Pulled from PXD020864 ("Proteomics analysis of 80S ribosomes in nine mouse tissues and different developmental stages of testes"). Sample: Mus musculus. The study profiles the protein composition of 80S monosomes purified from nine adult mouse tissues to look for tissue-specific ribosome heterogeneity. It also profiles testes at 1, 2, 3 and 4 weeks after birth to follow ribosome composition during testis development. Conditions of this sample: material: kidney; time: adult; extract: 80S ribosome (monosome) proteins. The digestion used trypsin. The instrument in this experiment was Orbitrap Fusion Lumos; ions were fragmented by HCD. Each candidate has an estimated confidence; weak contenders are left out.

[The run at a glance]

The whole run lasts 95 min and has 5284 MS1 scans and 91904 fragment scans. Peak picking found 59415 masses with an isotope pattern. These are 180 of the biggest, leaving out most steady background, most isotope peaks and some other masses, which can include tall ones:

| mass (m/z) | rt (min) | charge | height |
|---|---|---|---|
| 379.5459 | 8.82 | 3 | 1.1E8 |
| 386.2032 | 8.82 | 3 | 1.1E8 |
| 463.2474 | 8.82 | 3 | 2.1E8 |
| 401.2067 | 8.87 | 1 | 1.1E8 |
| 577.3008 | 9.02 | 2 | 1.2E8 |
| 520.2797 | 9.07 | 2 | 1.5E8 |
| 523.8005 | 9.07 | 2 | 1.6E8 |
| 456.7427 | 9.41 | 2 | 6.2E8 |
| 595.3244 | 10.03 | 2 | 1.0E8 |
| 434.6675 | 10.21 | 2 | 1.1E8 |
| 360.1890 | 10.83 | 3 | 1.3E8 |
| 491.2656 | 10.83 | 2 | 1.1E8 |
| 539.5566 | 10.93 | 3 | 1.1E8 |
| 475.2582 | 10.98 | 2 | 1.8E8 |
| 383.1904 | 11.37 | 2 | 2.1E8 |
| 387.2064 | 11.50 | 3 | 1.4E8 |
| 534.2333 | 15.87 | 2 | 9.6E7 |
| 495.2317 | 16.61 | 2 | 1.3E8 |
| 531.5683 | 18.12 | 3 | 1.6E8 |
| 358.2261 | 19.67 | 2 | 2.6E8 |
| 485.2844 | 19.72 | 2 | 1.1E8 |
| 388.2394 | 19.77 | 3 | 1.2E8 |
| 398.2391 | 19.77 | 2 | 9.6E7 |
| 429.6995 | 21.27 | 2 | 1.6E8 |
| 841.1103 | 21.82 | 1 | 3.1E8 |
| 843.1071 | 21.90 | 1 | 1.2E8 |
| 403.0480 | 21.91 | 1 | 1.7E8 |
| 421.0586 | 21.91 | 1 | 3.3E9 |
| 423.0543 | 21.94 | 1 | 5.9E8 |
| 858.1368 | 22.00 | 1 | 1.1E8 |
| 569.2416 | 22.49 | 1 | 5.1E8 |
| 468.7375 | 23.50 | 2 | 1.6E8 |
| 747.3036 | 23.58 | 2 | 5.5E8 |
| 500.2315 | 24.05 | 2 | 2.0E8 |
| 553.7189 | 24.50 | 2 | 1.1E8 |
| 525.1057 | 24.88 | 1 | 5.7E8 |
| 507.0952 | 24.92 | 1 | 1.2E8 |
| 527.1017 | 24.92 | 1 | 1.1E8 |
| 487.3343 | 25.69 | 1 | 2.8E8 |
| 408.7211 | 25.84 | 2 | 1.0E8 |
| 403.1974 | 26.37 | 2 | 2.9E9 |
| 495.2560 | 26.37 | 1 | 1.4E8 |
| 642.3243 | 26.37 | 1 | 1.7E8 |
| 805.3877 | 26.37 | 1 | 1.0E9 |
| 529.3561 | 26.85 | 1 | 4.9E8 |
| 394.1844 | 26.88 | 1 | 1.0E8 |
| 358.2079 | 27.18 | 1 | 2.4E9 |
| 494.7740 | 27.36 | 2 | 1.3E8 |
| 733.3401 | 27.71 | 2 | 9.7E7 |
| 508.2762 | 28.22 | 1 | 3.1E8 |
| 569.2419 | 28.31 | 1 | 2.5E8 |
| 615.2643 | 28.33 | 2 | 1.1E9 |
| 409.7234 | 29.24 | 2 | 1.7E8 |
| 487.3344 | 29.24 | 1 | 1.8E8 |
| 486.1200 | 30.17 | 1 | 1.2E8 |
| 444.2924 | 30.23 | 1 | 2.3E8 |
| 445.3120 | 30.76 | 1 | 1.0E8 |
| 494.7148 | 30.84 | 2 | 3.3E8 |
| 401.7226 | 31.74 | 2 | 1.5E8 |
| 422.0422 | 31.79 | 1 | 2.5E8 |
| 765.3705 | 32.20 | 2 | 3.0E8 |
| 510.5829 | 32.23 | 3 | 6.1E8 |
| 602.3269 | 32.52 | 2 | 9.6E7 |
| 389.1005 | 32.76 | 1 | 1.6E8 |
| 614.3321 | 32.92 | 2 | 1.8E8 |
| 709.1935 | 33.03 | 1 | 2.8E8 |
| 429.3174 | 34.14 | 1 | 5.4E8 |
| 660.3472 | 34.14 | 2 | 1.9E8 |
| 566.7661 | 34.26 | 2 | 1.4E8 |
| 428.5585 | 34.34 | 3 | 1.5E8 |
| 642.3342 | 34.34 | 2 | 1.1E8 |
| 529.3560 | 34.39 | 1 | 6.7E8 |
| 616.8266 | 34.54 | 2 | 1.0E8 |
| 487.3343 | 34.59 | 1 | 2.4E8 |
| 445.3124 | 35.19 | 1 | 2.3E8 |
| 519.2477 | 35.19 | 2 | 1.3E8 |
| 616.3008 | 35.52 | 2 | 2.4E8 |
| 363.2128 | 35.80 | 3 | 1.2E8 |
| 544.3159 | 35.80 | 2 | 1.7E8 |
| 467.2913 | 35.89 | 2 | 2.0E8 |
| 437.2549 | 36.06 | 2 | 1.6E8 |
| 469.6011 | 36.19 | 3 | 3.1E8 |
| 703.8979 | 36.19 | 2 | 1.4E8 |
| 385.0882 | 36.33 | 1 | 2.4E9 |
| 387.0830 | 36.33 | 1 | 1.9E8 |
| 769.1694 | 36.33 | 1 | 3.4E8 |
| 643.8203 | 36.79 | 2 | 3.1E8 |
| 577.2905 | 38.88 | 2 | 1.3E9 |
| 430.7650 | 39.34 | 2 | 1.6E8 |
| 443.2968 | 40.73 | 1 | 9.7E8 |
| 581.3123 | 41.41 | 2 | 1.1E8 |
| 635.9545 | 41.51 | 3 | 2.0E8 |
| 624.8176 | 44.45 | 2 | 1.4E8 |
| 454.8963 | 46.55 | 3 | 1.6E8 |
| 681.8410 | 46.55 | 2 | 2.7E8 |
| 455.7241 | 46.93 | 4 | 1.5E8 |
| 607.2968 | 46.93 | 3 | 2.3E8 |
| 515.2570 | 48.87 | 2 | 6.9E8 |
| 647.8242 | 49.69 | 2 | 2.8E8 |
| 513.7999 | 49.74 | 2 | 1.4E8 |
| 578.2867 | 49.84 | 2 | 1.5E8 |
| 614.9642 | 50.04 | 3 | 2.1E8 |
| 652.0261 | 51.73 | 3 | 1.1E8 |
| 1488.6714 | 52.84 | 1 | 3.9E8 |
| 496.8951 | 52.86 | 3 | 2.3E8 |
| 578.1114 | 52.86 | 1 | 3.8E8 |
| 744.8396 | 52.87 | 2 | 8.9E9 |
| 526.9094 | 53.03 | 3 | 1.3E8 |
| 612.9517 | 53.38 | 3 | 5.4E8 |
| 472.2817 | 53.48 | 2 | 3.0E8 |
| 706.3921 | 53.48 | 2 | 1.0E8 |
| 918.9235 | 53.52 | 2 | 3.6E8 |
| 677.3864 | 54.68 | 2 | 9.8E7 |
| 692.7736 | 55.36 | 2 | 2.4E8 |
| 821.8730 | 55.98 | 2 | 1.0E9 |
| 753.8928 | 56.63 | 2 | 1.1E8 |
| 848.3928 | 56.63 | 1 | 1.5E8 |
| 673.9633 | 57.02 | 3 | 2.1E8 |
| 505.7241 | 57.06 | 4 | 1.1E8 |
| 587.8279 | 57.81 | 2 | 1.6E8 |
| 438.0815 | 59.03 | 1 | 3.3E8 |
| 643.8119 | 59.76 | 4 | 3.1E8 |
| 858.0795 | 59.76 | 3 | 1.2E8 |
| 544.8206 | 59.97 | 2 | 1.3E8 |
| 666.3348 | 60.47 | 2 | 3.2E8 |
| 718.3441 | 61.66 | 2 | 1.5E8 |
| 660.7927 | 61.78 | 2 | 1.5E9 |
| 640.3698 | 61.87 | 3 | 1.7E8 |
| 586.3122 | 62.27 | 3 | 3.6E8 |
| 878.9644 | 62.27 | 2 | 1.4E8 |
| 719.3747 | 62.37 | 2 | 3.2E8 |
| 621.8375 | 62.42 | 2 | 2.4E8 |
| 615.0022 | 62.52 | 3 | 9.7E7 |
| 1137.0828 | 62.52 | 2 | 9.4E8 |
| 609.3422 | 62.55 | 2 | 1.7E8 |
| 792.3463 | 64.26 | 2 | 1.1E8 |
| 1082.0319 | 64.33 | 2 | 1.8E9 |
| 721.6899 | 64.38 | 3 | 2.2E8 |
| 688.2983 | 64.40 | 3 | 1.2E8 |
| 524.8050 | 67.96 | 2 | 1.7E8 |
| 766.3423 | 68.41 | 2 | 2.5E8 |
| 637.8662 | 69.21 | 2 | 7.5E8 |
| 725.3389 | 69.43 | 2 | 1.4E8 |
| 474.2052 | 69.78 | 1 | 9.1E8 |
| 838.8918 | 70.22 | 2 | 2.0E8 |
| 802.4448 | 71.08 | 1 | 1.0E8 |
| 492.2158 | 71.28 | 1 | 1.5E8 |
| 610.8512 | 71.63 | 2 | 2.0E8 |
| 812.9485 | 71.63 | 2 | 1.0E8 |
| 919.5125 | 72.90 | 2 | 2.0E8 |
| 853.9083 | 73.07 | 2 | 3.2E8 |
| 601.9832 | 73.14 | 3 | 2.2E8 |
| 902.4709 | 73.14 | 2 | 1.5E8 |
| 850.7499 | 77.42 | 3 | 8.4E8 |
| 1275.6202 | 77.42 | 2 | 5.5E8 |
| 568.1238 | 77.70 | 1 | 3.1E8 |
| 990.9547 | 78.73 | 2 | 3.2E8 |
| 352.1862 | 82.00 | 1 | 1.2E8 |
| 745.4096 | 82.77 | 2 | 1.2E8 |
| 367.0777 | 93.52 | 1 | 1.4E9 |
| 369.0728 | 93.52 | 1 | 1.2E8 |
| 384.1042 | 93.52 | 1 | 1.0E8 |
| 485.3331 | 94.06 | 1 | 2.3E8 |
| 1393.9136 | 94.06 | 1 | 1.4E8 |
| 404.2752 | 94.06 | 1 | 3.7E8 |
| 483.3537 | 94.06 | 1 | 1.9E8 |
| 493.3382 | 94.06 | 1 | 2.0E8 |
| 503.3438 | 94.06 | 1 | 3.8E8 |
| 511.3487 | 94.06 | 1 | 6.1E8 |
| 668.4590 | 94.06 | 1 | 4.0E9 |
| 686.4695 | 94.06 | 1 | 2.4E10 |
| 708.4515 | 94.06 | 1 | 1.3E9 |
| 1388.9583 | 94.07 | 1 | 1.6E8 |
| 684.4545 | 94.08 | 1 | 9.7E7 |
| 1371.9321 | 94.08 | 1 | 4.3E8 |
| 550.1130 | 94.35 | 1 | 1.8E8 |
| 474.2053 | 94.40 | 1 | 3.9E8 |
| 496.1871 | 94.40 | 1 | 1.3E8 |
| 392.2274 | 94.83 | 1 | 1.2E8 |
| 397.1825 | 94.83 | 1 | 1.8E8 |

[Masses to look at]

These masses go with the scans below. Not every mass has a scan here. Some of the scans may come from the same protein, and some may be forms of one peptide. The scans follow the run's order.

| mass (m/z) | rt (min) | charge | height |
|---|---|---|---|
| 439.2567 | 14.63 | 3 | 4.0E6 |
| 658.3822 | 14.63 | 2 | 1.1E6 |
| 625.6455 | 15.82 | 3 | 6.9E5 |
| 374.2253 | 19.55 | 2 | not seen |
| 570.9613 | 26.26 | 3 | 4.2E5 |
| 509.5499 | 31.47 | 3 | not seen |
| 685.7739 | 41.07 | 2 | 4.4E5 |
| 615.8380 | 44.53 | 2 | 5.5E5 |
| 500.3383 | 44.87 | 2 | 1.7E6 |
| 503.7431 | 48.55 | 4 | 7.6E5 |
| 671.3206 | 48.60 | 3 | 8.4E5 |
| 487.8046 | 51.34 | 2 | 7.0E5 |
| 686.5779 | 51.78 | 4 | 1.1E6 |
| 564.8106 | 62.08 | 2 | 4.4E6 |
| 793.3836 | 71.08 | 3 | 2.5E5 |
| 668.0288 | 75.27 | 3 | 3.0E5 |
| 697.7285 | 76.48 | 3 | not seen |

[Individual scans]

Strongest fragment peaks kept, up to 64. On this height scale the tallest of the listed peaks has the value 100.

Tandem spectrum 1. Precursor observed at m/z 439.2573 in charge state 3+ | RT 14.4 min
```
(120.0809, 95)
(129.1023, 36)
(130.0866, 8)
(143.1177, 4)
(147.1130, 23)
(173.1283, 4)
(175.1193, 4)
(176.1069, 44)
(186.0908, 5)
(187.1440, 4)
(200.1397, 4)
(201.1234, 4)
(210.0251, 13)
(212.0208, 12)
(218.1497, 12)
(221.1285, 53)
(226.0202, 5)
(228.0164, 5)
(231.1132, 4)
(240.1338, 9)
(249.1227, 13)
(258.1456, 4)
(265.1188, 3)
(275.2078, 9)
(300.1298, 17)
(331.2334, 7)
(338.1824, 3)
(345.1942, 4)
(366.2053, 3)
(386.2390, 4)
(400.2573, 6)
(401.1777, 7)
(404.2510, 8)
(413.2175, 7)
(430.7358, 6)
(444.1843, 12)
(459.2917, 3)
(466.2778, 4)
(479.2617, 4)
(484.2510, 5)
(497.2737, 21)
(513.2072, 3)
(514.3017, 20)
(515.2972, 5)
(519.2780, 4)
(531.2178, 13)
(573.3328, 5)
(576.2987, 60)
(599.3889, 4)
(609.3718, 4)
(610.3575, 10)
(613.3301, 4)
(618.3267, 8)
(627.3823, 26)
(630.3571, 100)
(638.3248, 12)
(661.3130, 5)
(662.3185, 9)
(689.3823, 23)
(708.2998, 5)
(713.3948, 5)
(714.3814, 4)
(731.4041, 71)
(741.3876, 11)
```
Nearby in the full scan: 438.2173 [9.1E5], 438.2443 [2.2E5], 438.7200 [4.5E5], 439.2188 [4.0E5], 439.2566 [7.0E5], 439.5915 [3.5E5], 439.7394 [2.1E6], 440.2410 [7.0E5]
Putative peptide: KATVNLLGDEKK
Match confidence: 99%
Assignments: {"147.1130": "y1", "275.2078": "y2", "404.2510": "y3", "519.2780": "y4", "576.2987": "y5", "689.3823": "y6", "345.1942": "y6^2", "200.1397": "b2", "400.2573": "b4", "514.3017": "b5", "627.3823": "b6", "129.1023": "y1-H2O", "130.0866": "y1-NH3", "386.2390": "y3-H2O", "497.2737": "b5-NH3", "609.3718": "b6-H2O", "610.3575": "b6-NH3", "599.3889": "a6"}
Likely interfering peptide: FTGNQIAK/2 at m/z 439.74, with y2 218.1497, b2 249.1227, y3 331.2334, y4 459.2917, y5 573.3328, y6 630.3571, y7 731.4041

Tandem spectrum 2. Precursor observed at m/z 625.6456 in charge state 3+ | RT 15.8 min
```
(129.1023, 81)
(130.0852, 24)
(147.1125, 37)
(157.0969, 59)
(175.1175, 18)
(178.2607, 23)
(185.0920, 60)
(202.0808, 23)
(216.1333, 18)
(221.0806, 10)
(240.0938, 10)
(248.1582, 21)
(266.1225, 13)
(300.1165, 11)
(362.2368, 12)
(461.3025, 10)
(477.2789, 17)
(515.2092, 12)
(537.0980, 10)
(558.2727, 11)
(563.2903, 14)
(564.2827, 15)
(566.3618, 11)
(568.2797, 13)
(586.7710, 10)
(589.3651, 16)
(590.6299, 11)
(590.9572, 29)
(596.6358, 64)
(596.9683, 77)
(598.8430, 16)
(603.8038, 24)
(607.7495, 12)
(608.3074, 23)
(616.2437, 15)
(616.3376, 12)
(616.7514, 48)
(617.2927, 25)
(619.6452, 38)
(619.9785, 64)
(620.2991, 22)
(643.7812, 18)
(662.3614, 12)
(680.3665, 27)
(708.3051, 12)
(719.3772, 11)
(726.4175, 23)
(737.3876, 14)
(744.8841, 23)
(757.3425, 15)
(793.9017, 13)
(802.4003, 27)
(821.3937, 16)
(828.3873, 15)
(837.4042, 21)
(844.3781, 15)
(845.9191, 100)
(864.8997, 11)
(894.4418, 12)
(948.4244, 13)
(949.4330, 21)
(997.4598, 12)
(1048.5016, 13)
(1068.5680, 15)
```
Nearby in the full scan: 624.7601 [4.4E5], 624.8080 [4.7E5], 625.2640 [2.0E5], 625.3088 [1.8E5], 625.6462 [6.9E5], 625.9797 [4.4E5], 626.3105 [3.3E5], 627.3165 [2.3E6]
Putative peptide: SPSDEYKDNLHQVSKK
Match confidence: 99%
Assignments: {"147.1125": "y1", "362.2368": "y3", "461.3025": "y4", "589.3651": "y5", "726.4175": "y6", "477.2789": "y8^2", "1068.5680": "y9", "598.8430": "y10^2", "680.3665": "y11^2", "744.8841": "y12^2", "802.4003": "y13^2", "845.9191": "y14^2", "564.2827": "y14^3", "894.4418": "y15^2", "185.0920": "b2", "643.7812": "b11^2", "757.3425": "b13^2", "864.8997": "b15^2", "129.1023": "y1-H2O", "130.0852": "y1-NH3", "793.9017": "y13-NH3^2", "837.4042": "y14-NH3^2", "157.0969": "a2", "619.6452": "precursor-H2O^3", "619.9785": "precursor-NH3^3", "216.1333": "internal SK", "266.1225": "internal HQ", "300.1165": "internal PSD"}

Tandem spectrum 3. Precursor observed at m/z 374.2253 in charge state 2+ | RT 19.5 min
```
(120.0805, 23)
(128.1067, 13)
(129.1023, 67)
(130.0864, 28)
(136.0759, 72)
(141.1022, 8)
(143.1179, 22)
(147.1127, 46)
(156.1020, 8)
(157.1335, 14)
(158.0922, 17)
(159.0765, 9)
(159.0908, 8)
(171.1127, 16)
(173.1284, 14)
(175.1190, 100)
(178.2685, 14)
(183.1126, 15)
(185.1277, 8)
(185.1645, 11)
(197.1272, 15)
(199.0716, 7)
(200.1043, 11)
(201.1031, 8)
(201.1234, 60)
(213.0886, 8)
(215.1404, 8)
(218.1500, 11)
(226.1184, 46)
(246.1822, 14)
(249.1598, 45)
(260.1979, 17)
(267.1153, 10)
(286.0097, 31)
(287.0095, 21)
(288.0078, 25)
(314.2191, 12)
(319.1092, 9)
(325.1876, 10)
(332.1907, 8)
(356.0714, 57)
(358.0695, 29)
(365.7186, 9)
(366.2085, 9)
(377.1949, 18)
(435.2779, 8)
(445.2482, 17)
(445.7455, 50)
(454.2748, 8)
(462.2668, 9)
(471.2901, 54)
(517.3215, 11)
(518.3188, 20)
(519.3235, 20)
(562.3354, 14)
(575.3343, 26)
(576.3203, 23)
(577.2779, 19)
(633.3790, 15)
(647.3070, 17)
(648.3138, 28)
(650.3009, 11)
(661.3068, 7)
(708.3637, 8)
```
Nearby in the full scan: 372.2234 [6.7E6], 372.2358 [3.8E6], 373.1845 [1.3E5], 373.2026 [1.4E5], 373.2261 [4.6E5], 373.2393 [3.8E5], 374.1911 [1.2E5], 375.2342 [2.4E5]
Putative peptide: not identified

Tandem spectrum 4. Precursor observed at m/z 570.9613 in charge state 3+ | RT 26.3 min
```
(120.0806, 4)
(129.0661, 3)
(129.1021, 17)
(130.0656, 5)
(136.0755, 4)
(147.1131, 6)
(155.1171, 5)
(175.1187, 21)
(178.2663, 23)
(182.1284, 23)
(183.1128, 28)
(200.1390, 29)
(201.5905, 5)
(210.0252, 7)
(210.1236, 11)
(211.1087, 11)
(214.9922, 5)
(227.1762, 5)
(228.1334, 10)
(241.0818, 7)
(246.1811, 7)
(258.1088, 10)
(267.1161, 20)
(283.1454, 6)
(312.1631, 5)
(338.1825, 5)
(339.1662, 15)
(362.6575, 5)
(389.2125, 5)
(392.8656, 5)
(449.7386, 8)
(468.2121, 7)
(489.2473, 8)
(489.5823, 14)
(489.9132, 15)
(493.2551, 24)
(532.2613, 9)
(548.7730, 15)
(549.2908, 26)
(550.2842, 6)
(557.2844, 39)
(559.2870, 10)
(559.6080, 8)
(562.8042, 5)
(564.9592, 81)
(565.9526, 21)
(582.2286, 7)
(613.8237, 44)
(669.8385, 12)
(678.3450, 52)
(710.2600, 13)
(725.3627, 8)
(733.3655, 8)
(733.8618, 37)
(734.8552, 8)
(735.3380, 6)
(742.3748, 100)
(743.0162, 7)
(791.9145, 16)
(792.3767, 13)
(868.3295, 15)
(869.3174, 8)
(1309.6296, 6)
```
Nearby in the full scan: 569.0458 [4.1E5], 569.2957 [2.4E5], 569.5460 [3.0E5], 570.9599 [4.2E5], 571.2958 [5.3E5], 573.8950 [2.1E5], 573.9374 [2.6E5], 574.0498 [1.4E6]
Putative peptide: QVQEIQSHMGRLER
Match confidence: 99%
Assignments: {"175.1187": "y1", "449.7386": "y7^2", "493.2551": "y8^2", "557.2844": "y9^2", "613.8237": "y10^2", "678.3450": "y11^2", "742.3748": "y12^2", "791.9145": "y13^2", "228.1334": "b2", "548.7730": "y9-NH3^2", "669.8385": "y11-NH3^2", "733.3655": "y12-H2O^2", "733.8618": "y12-NH3^2", "210.1236": "b2-H2O", "211.1087": "b2-NH3", "338.1825": "b3-H2O", "339.1662": "b3-NH3", "468.2121": "b4-NH3", "532.2613": "b9-H2O^2", "200.1390": "a2", "564.9592": "precursor-H2O^3", "258.1088": "internal QE"}

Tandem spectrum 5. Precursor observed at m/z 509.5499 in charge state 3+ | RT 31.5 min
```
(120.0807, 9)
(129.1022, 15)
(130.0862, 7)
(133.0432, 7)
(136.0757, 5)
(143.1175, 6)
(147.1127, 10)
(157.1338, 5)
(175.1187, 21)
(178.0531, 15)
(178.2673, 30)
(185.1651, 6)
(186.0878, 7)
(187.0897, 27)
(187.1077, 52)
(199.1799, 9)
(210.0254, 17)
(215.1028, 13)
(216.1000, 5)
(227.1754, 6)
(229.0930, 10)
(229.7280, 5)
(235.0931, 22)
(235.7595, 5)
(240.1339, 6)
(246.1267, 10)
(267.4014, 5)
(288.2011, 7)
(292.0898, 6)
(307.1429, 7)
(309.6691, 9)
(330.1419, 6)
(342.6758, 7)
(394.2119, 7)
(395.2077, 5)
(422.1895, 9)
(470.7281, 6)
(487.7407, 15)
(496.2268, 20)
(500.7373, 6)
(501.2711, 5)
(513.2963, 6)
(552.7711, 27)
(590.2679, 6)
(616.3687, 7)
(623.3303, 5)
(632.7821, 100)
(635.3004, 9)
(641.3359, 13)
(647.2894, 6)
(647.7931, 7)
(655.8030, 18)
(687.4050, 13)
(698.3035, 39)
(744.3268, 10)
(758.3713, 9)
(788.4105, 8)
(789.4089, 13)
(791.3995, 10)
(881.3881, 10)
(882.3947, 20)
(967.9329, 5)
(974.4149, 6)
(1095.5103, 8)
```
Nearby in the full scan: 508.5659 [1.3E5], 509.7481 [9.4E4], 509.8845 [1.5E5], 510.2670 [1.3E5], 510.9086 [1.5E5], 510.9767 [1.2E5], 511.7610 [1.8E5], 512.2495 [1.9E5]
Putative peptide: MMC(+57.02)LEEDASERR
Match confidence: 99%
Assignments: {"175.1187": "y1", "309.6691": "y5^2", "496.2268": "y8^2", "552.7711": "y9^2", "632.7821": "y10^2", "422.1895": "y10^3", "698.3035": "y11^2", "974.4149": "y8-NH3", "235.0931": "a2", "133.0432": "immonium C(cam)"}

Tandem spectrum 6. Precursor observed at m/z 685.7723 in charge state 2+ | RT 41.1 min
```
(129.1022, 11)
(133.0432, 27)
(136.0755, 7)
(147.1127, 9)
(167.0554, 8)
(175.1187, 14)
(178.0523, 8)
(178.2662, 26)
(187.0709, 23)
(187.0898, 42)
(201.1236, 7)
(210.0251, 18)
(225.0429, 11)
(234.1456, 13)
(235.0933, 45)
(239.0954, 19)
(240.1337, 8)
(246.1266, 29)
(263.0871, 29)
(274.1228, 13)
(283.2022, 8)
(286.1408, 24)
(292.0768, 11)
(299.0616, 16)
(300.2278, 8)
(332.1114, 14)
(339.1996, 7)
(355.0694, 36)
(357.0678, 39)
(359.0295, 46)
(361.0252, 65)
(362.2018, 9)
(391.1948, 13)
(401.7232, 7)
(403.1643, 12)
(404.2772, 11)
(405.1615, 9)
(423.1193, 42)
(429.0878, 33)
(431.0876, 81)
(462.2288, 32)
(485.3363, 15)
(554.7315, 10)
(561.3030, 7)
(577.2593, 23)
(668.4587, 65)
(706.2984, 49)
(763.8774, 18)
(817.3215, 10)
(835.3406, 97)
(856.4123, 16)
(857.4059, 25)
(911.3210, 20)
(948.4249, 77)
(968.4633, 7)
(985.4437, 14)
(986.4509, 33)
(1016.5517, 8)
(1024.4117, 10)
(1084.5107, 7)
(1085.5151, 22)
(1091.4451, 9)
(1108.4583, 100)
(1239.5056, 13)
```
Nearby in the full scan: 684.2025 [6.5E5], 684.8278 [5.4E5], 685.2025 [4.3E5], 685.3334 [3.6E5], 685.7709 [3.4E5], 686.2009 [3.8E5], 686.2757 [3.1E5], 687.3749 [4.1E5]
Putative peptide: MMC(+57.02)LEEDASER
Match confidence: 99%
Assignments: {"175.1187": "y1", "391.1948": "y3", "462.2288": "y4", "577.2593": "y5", "706.2984": "y6", "835.3406": "y7", "948.4249": "y8", "1108.4583": "y9", "554.7315": "y9^2", "1239.5056": "y10", "263.0871": "b2", "423.1193": "b3", "817.3215": "y7-H2O", "1091.4451": "y9-NH3", "235.0933": "a2", "403.1643": "internal C(+57.02)LE", "405.1615": "internal MC(+57.02)L", "133.0432": "immonium C(cam)"}

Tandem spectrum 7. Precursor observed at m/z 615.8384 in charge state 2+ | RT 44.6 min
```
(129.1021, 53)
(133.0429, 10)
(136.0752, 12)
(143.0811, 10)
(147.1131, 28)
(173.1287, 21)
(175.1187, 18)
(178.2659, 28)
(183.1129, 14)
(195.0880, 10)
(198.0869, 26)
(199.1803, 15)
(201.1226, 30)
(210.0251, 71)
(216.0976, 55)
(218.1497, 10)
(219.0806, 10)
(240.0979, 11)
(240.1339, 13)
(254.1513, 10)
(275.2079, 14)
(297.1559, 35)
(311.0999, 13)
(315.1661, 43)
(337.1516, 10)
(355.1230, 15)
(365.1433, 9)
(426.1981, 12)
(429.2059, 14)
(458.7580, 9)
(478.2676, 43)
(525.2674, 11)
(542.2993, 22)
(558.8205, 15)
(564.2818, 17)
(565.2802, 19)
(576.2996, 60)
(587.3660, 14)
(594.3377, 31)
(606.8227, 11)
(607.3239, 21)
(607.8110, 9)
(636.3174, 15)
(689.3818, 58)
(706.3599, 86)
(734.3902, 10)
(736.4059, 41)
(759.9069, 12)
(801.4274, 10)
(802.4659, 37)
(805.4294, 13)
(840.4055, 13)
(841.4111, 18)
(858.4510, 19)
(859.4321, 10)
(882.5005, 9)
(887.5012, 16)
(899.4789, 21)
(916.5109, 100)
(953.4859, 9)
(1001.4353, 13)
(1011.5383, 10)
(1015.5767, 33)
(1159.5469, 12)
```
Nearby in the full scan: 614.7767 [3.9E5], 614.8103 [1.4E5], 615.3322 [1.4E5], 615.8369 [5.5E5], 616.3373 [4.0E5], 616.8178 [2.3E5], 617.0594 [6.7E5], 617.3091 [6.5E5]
Relative to scan 1, this peptide measures about 85.09 Da lighter. The peaks in common include that scan's y1, y2, y5 and y6. Shifted by that mass: that scan's b4 to 315.1661 (b3 here), b5 to 429.2059 (b4 here).
Putative peptide: (+43.01)-ATVNLLGDEKK
Match confidence: 85%
Assignments: {"147.1131": "y1", "275.2079": "y2", "576.2996": "y5", "689.3818": "y6", "802.4659": "y7", "916.5109": "y8", "458.7580": "y8^2", "1015.5767": "y9", "558.8205": "y10^2", "216.0976": "b2", "315.1661": "b3", "429.2059": "b4", "129.1021": "y1-H2O", "899.4789": "y8-NH3", "198.0869": "b2-H2O", "297.1559": "b3-H2O", "525.2674": "b5-NH3", "607.3239": "precursor-NH3^2", "173.1287": "internal TV-CO", "183.1129": "internal TV-H2O", "201.1226": "internal TV"}

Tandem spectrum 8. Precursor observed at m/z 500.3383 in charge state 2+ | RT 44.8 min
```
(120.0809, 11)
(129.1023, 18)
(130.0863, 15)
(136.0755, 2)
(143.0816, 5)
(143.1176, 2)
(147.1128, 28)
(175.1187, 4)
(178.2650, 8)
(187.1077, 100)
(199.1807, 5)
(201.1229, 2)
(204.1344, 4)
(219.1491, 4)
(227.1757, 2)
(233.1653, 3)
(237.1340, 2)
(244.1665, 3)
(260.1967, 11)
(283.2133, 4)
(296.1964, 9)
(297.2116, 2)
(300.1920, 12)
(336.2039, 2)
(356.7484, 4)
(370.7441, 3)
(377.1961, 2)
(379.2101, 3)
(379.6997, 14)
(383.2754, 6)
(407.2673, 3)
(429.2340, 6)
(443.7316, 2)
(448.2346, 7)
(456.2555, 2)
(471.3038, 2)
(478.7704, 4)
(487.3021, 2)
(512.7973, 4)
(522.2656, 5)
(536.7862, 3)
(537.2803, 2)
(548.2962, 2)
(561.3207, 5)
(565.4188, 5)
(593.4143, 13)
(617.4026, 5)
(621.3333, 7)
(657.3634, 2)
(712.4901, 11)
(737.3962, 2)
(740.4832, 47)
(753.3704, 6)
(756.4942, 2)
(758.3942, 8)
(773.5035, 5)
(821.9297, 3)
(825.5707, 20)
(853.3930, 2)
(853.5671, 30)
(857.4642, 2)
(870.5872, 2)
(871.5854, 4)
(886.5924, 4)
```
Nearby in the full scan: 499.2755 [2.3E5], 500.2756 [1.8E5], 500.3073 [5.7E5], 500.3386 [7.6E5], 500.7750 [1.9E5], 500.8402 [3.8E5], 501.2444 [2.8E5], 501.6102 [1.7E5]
Putative peptide: IIRPIFLK
Match confidence: 98%
Assignments: {"147.1128": "y1", "260.1967": "y2", "407.2673": "y3", "617.4026": "y5", "773.5035": "y6", "886.5924": "y7", "227.1757": "b2", "383.2754": "b3", "593.4143": "b5", "297.2116": "b5^2", "740.4832": "b6", "370.7441": "b6^2", "853.5671": "b7", "129.1023": "y1-H2O", "130.0863": "y1-NH3", "199.1807": "a2", "565.4188": "a5", "712.4901": "a6", "825.5707": "a7", "120.0809": "immonium F"}

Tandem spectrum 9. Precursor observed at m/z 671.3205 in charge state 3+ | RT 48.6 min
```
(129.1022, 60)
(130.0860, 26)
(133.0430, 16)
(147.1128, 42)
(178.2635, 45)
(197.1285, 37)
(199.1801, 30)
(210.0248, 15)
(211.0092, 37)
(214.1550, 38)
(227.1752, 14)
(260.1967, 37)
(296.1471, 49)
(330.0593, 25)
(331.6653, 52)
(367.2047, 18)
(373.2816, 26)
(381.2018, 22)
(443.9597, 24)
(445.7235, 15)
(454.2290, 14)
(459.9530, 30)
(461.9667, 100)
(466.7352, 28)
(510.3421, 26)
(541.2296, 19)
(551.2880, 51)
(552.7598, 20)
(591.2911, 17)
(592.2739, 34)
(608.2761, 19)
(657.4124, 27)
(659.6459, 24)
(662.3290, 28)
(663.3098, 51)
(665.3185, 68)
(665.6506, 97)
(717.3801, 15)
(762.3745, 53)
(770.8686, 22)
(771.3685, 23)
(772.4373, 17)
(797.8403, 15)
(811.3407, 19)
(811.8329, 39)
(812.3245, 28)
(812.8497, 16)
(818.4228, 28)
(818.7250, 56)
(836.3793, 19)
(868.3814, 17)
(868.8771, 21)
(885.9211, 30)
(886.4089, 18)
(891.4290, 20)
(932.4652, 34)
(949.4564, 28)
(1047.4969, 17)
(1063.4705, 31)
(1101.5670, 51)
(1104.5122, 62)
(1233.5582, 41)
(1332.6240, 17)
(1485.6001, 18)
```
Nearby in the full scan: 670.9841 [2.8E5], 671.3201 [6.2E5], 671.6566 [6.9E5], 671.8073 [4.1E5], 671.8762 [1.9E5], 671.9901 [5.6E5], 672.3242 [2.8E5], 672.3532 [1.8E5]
Putative peptide: QLTEHAVEGDC(+57.02)DFHILK
Match confidence: 99%
Assignments: {"147.1128": "y1", "260.1967": "y2", "373.2816": "y3", "510.3421": "y4", "657.4124": "y5", "772.4373": "y6", "932.4652": "y7", "466.7352": "y7^2", "1047.4969": "y8", "1104.5122": "y9", "552.7598": "y9^2", "1233.5582": "y10", "1332.6240": "y11", "770.8686": "y13^2", "885.9211": "y15^2", "129.1022": "y1-H2O", "130.0860": "y1-NH3", "608.2761": "y10-H2O^2", "454.2290": "b4-H2O", "591.2911": "b5-H2O", "592.2739": "b5-NH3", "296.1471": "b5-H2O^2", "662.3290": "b6-H2O", "663.3098": "b6-NH3", "331.6653": "b6-H2O^2", "762.3745": "b7-NH3", "381.2018": "b7-H2O^2", "891.4290": "b8-NH3", "445.7235": "b8-H2O^2", "1063.4705": "b10-NH3", "1485.6001": "b13-NH3", "811.3407": "b14-H2O^2", "811.8329": "b14-NH3^2", "868.3814": "b15-NH3^2", "214.1550": "a2", "665.3185": "precursor-H2O^3", "665.6506": "precursor-NH3^3", "199.1801": "internal IL-CO", "227.1752": "internal IL", "133.0430": "immonium C(cam)", "771.3685": "y13^2 isotope", "868.8771": "b15-NH3^2 isotope"}

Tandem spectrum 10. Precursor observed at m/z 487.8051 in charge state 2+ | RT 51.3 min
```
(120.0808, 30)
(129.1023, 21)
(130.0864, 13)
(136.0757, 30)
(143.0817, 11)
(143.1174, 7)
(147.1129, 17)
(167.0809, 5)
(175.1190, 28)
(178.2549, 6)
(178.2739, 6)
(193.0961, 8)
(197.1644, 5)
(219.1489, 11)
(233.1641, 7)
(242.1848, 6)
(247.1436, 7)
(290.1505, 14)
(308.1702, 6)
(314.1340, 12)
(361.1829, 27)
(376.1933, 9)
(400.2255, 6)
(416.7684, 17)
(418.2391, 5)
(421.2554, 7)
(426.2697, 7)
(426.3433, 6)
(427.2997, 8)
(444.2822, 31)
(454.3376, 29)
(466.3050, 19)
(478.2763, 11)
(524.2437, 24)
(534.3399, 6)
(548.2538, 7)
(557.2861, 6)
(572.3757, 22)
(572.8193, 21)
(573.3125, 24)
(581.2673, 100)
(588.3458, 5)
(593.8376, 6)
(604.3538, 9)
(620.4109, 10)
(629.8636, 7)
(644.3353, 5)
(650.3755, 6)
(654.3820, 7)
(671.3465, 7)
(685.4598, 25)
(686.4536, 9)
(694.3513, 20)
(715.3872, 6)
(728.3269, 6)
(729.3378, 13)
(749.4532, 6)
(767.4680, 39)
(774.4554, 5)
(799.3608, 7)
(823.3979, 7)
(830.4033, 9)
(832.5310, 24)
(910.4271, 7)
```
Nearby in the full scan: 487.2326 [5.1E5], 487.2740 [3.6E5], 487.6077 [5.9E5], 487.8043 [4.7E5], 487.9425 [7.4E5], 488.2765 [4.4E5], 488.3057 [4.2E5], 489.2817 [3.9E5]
Putative peptide: KLTTLKDR
Match confidence: 90%
Assignments: {"175.1190": "y1", "290.1505": "y2", "418.2391": "y3", "242.1848": "b2", "444.2822": "b4", "685.4598": "b6", "400.2255": "y3-H2O", "426.2697": "b4-H2O"}

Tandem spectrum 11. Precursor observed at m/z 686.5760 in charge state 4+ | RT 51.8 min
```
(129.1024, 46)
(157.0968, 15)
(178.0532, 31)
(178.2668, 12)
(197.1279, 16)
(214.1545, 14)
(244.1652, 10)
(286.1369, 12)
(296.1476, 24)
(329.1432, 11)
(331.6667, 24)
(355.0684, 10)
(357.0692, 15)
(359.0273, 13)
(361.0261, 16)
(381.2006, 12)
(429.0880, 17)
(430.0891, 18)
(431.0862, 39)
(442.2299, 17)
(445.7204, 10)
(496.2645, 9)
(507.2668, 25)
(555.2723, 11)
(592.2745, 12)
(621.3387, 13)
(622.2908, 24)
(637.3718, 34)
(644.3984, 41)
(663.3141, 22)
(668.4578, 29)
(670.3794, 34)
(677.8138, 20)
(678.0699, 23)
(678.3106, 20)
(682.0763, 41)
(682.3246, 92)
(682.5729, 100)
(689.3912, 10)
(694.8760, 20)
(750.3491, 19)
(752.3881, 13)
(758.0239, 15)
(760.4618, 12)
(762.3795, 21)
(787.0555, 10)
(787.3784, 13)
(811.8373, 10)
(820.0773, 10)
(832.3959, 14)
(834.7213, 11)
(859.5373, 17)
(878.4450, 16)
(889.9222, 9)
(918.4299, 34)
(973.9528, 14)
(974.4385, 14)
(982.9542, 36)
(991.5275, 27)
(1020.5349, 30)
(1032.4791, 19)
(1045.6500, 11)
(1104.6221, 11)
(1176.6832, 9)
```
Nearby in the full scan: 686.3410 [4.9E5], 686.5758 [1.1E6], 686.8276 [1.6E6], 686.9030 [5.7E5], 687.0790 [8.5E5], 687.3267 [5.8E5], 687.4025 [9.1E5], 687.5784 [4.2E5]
Compared with scan 9, the neutral mass is about 731.34 Da heavier. Shifted by that mass, divided by the ion's charge: scan 9's y1 to 878.4450 (y7 here), y2 to 991.5275 (y8 here), y3 to 1104.6221 (y9 here), y7^2 to 832.3959 (y13^2 here), y9^2 to 918.4299 (y15^2 here).
Putative peptide: QLTEHAVEGDC(+57.02)DFHILKQDGQFR
Match confidence: 99%
Assignments: {"507.2668": "y4", "622.2908": "y5", "750.3491": "y6", "878.4450": "y7", "991.5275": "y8", "496.2645": "y8^2", "1104.6221": "y9", "621.3387": "y10^2", "694.8760": "y11^2", "752.3881": "y12^2", "832.3959": "y13^2", "555.2723": "y13^3", "889.9222": "y14^2", "918.4299": "y15^2", "982.9542": "y16^2", "1032.4791": "y17^2", "758.0239": "y19^3", "834.7213": "y21^3", "973.9528": "y16-H2O^2", "974.4385": "y16-NH3^2", "592.2745": "b5-NH3", "296.1476": "b5-H2O^2", "663.3141": "b6-NH3", "331.6667": "b6-H2O^2", "762.3795": "b7-NH3", "381.2006": "b7-H2O^2", "445.7204": "b8-H2O^2", "811.8373": "b14-NH3^2", "214.1545": "a2", "682.0763": "precursor-H2O^4", "682.3246": "precursor-NH3^4", "286.1369": "internal VEG", "682.5729": "precursor-NH3^4 isotope"}

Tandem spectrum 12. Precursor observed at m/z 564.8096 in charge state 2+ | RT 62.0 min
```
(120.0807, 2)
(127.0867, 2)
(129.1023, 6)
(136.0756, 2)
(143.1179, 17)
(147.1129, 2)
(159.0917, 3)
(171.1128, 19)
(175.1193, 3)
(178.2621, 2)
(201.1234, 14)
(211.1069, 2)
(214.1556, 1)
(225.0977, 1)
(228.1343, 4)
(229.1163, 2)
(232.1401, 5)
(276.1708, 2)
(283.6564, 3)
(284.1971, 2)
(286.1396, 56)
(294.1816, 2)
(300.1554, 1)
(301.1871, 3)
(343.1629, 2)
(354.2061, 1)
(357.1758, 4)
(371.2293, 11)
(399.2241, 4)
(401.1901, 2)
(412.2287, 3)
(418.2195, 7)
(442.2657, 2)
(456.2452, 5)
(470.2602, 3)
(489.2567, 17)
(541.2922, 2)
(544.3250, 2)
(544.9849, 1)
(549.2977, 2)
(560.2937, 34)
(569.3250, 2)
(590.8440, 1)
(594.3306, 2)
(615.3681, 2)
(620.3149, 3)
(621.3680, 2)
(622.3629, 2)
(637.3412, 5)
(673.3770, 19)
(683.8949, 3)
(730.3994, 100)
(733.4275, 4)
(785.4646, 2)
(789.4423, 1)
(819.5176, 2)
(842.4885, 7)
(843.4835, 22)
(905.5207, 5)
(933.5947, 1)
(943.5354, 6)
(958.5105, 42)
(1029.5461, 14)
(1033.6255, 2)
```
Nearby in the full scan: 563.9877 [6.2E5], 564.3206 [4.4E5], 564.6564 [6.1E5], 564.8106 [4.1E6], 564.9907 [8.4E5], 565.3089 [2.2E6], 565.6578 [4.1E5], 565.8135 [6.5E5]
Putative peptide: VADIGLAAWGR
Match confidence: 99%
Assignments: {"175.1193": "y1", "232.1401": "y2", "418.2195": "y3", "489.2567": "y4", "560.2937": "y5", "673.3770": "y6", "730.3994": "y7", "843.4835": "y8", "958.5105": "y9", "1029.5461": "y10", "171.1128": "b2", "286.1396": "b3", "399.2241": "b4", "456.2452": "b5", "569.3250": "b6", "401.1901": "y3-NH3", "143.1179": "a2", "371.2293": "a4", "201.1234": "internal DI-CO", "229.1163": "internal DI", "284.1971": "internal IGL", "300.1554": "internal ADI", "357.1758": "internal ADIG", "159.0917": "immonium W"}

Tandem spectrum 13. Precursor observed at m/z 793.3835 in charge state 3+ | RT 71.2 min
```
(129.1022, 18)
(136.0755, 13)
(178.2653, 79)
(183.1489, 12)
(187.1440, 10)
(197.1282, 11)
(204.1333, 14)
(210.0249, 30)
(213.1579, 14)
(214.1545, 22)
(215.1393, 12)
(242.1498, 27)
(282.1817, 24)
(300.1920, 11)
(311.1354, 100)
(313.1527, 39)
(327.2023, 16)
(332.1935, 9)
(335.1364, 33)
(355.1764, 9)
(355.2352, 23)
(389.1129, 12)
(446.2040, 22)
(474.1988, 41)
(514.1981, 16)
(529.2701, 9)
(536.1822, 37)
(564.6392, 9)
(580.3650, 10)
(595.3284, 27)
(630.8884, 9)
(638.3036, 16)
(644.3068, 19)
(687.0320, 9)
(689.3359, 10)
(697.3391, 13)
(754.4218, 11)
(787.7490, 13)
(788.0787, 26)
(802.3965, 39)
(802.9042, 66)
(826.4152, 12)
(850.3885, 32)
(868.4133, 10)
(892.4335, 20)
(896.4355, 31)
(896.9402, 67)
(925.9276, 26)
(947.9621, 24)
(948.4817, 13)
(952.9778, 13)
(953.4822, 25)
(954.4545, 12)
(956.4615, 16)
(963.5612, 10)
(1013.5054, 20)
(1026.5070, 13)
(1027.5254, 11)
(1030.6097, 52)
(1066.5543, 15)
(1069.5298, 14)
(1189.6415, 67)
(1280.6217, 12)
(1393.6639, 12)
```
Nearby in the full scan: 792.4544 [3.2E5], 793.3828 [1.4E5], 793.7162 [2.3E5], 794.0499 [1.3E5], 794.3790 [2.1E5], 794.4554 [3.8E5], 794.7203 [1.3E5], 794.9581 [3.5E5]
Putative peptide: (-17.03)-QAQYLGMPINGPFKPDHYRY
Match confidence: 90%
Assignments: {"638.3036": "y4", "850.3885": "y6", "1393.6639": "y11", "697.3391": "y11^2", "802.3965": "y13^2", "896.4355": "y15^2", "952.9778": "y16^2", "311.1354": "b3", "474.1988": "b4", "644.3068": "b6", "446.2040": "a4", "136.0755": "immonium Y", "802.9042": "y13^2 isotope", "953.4822": "y16^2 isotope"}

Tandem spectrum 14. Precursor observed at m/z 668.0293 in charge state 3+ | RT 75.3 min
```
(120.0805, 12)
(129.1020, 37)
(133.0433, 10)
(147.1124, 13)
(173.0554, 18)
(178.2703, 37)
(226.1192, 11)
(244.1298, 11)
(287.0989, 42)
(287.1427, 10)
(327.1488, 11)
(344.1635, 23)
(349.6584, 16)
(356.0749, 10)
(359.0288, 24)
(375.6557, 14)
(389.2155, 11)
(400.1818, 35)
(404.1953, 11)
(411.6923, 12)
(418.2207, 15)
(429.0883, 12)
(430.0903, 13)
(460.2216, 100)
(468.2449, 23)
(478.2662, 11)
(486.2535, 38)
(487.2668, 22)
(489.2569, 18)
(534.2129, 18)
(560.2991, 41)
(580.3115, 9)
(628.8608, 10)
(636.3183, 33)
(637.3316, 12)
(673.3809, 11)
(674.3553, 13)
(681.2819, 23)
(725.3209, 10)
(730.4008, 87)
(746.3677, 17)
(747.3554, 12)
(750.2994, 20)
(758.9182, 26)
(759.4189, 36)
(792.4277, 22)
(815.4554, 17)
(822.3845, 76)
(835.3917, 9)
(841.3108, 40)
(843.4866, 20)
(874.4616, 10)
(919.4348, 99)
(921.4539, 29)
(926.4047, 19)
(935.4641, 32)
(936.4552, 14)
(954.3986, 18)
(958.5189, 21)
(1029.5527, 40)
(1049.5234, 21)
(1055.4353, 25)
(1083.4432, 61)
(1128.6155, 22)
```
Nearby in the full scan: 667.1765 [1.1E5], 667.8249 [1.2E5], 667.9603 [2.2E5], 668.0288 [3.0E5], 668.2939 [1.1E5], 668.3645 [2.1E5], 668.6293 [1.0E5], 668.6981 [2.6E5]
Against scan 12, the neutral mass is about 873.46 Da heavier. The peaks in common include that scan's y3, y4, y5, y6, y7, y8, y9 and y10.
Putative peptide: (+42.01)-SDKLPYKVADIGLAAWGR
Match confidence: 99%
Assignments: {"418.2207": "y3", "489.2569": "y4", "560.2991": "y5", "673.3809": "y6", "730.4008": "y7", "843.4866": "y8", "958.5189": "y9", "1029.5527": "y10", "1128.6155": "y11", "628.8608": "y12^2", "758.9182": "y14^2", "815.4554": "y15^2", "486.2535": "b4", "746.3677": "b6", "874.4616": "b7", "487.2668": "b8^2", "580.3115": "b10^2", "468.2449": "b4-H2O", "478.2662": "b8-H2O^2", "674.3553": "internal PYKVAD", "759.4189": "y14^2 isotope"}

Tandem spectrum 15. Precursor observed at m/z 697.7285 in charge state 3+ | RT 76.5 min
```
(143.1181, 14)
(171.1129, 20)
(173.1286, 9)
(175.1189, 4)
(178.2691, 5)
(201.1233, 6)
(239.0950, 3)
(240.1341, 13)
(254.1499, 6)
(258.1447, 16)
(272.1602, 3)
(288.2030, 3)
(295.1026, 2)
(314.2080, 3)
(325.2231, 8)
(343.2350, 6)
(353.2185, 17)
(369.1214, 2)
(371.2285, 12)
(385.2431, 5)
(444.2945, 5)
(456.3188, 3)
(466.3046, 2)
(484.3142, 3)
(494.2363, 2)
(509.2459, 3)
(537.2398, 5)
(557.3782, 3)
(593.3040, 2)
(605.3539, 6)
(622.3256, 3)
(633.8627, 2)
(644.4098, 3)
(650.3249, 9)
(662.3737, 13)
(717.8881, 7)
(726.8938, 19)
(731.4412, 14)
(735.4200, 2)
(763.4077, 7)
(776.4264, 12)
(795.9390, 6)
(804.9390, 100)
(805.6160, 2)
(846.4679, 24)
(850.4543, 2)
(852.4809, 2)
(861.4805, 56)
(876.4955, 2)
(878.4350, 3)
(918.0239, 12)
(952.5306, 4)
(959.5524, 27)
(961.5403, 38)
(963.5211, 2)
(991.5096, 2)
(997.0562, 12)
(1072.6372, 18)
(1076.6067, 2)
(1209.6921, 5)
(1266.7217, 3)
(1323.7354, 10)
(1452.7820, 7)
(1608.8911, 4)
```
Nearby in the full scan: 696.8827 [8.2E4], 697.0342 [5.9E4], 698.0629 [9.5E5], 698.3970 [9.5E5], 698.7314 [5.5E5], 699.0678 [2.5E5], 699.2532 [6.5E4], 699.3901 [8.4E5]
Putative peptide: ILAQAAAEGVPVRGARN(+0.98)QLR
Match confidence: 40%
Alternatives: ILAQAAAEGVPVRGARNQ(+0.98)LR, 20%
The peaks do not settle the modification site.
Assignments for the first candidate: {"175.1189": "y1", "1266.7217": "y11", "633.8627": "y11^2", "1323.7354": "y12", "662.3737": "y12^2", "1452.7820": "y13", "726.8938": "y13^2", "717.8881": "y13-H2O^2"}

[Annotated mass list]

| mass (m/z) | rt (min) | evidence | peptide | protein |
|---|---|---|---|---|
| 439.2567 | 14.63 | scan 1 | KATVNLLGDEKK | Reep5 |
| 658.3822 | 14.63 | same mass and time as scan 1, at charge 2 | KATVNLLGDEKK | Reep5 |
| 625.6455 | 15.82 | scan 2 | SPSDEYKDNLHQVSKK | Mrto4 |
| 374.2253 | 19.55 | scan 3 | not assigned | - |
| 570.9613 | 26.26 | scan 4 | QVQEIQSHMGRLER | Gosr2 |
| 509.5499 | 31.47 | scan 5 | MMC(+57.02)LEEDASERR | Slc22a1 |
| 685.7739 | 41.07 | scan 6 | MMC(+57.02)LEEDASER | Slc22a1 |
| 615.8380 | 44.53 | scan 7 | (+43.01)-ATVNLLGDEKK | Reep5 |
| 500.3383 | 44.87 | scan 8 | IIRPIFLK | Reep5 |
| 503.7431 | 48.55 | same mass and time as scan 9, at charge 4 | QLTEHAVEGDC(+57.02)DFHILK | Ahsg |
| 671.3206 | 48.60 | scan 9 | QLTEHAVEGDC(+57.02)DFHILK | Ahsg |
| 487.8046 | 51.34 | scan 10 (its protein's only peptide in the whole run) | KLTTLKDR | Aste1 (rests on one peptide) |
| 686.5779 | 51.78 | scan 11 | QLTEHAVEGDC(+57.02)DFHILKQDGQFR | Ahsg |
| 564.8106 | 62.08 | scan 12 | VADIGLAAWGR | Ahcy |
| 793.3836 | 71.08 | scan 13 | (-17.03)-QAQYLGMPINGPFKPDHYRY | Ahcy |
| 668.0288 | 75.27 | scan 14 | (+42.01)-SDKLPYKVADIGLAAWGR | Ahcy |
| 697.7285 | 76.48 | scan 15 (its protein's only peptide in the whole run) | ILAQAAAEGVPVRGARN(+0.98)QLR (only a guess) | Yif1b, if the peptide is right (rests on one peptide) |

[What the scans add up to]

- Scans 1, 7 and 8: 3 peptides of Receptor expression-enhancing protein (Reep5, G3X8R0). These scans cover residues 140-147 and 176-187 of its 189 residues.
- Scans 5 and 6: 2 peptides of Solute carrier family 22 member 1 (Slc22a1, O08966). These scans cover residues 320-331 of its 556 residues.
- Scans 9 and 11: 2 peptides of Alpha-2-HS-glycoprotein (Ahsg, P29699). These scans cover residues 104-126 of its 345 residues.
- Scans 12, 13 and 14: 3 peptides of Adenosylhomocysteinase (Ahcy, P50247). These scans cover residues 2-19 and 413-432 of its 432 residues.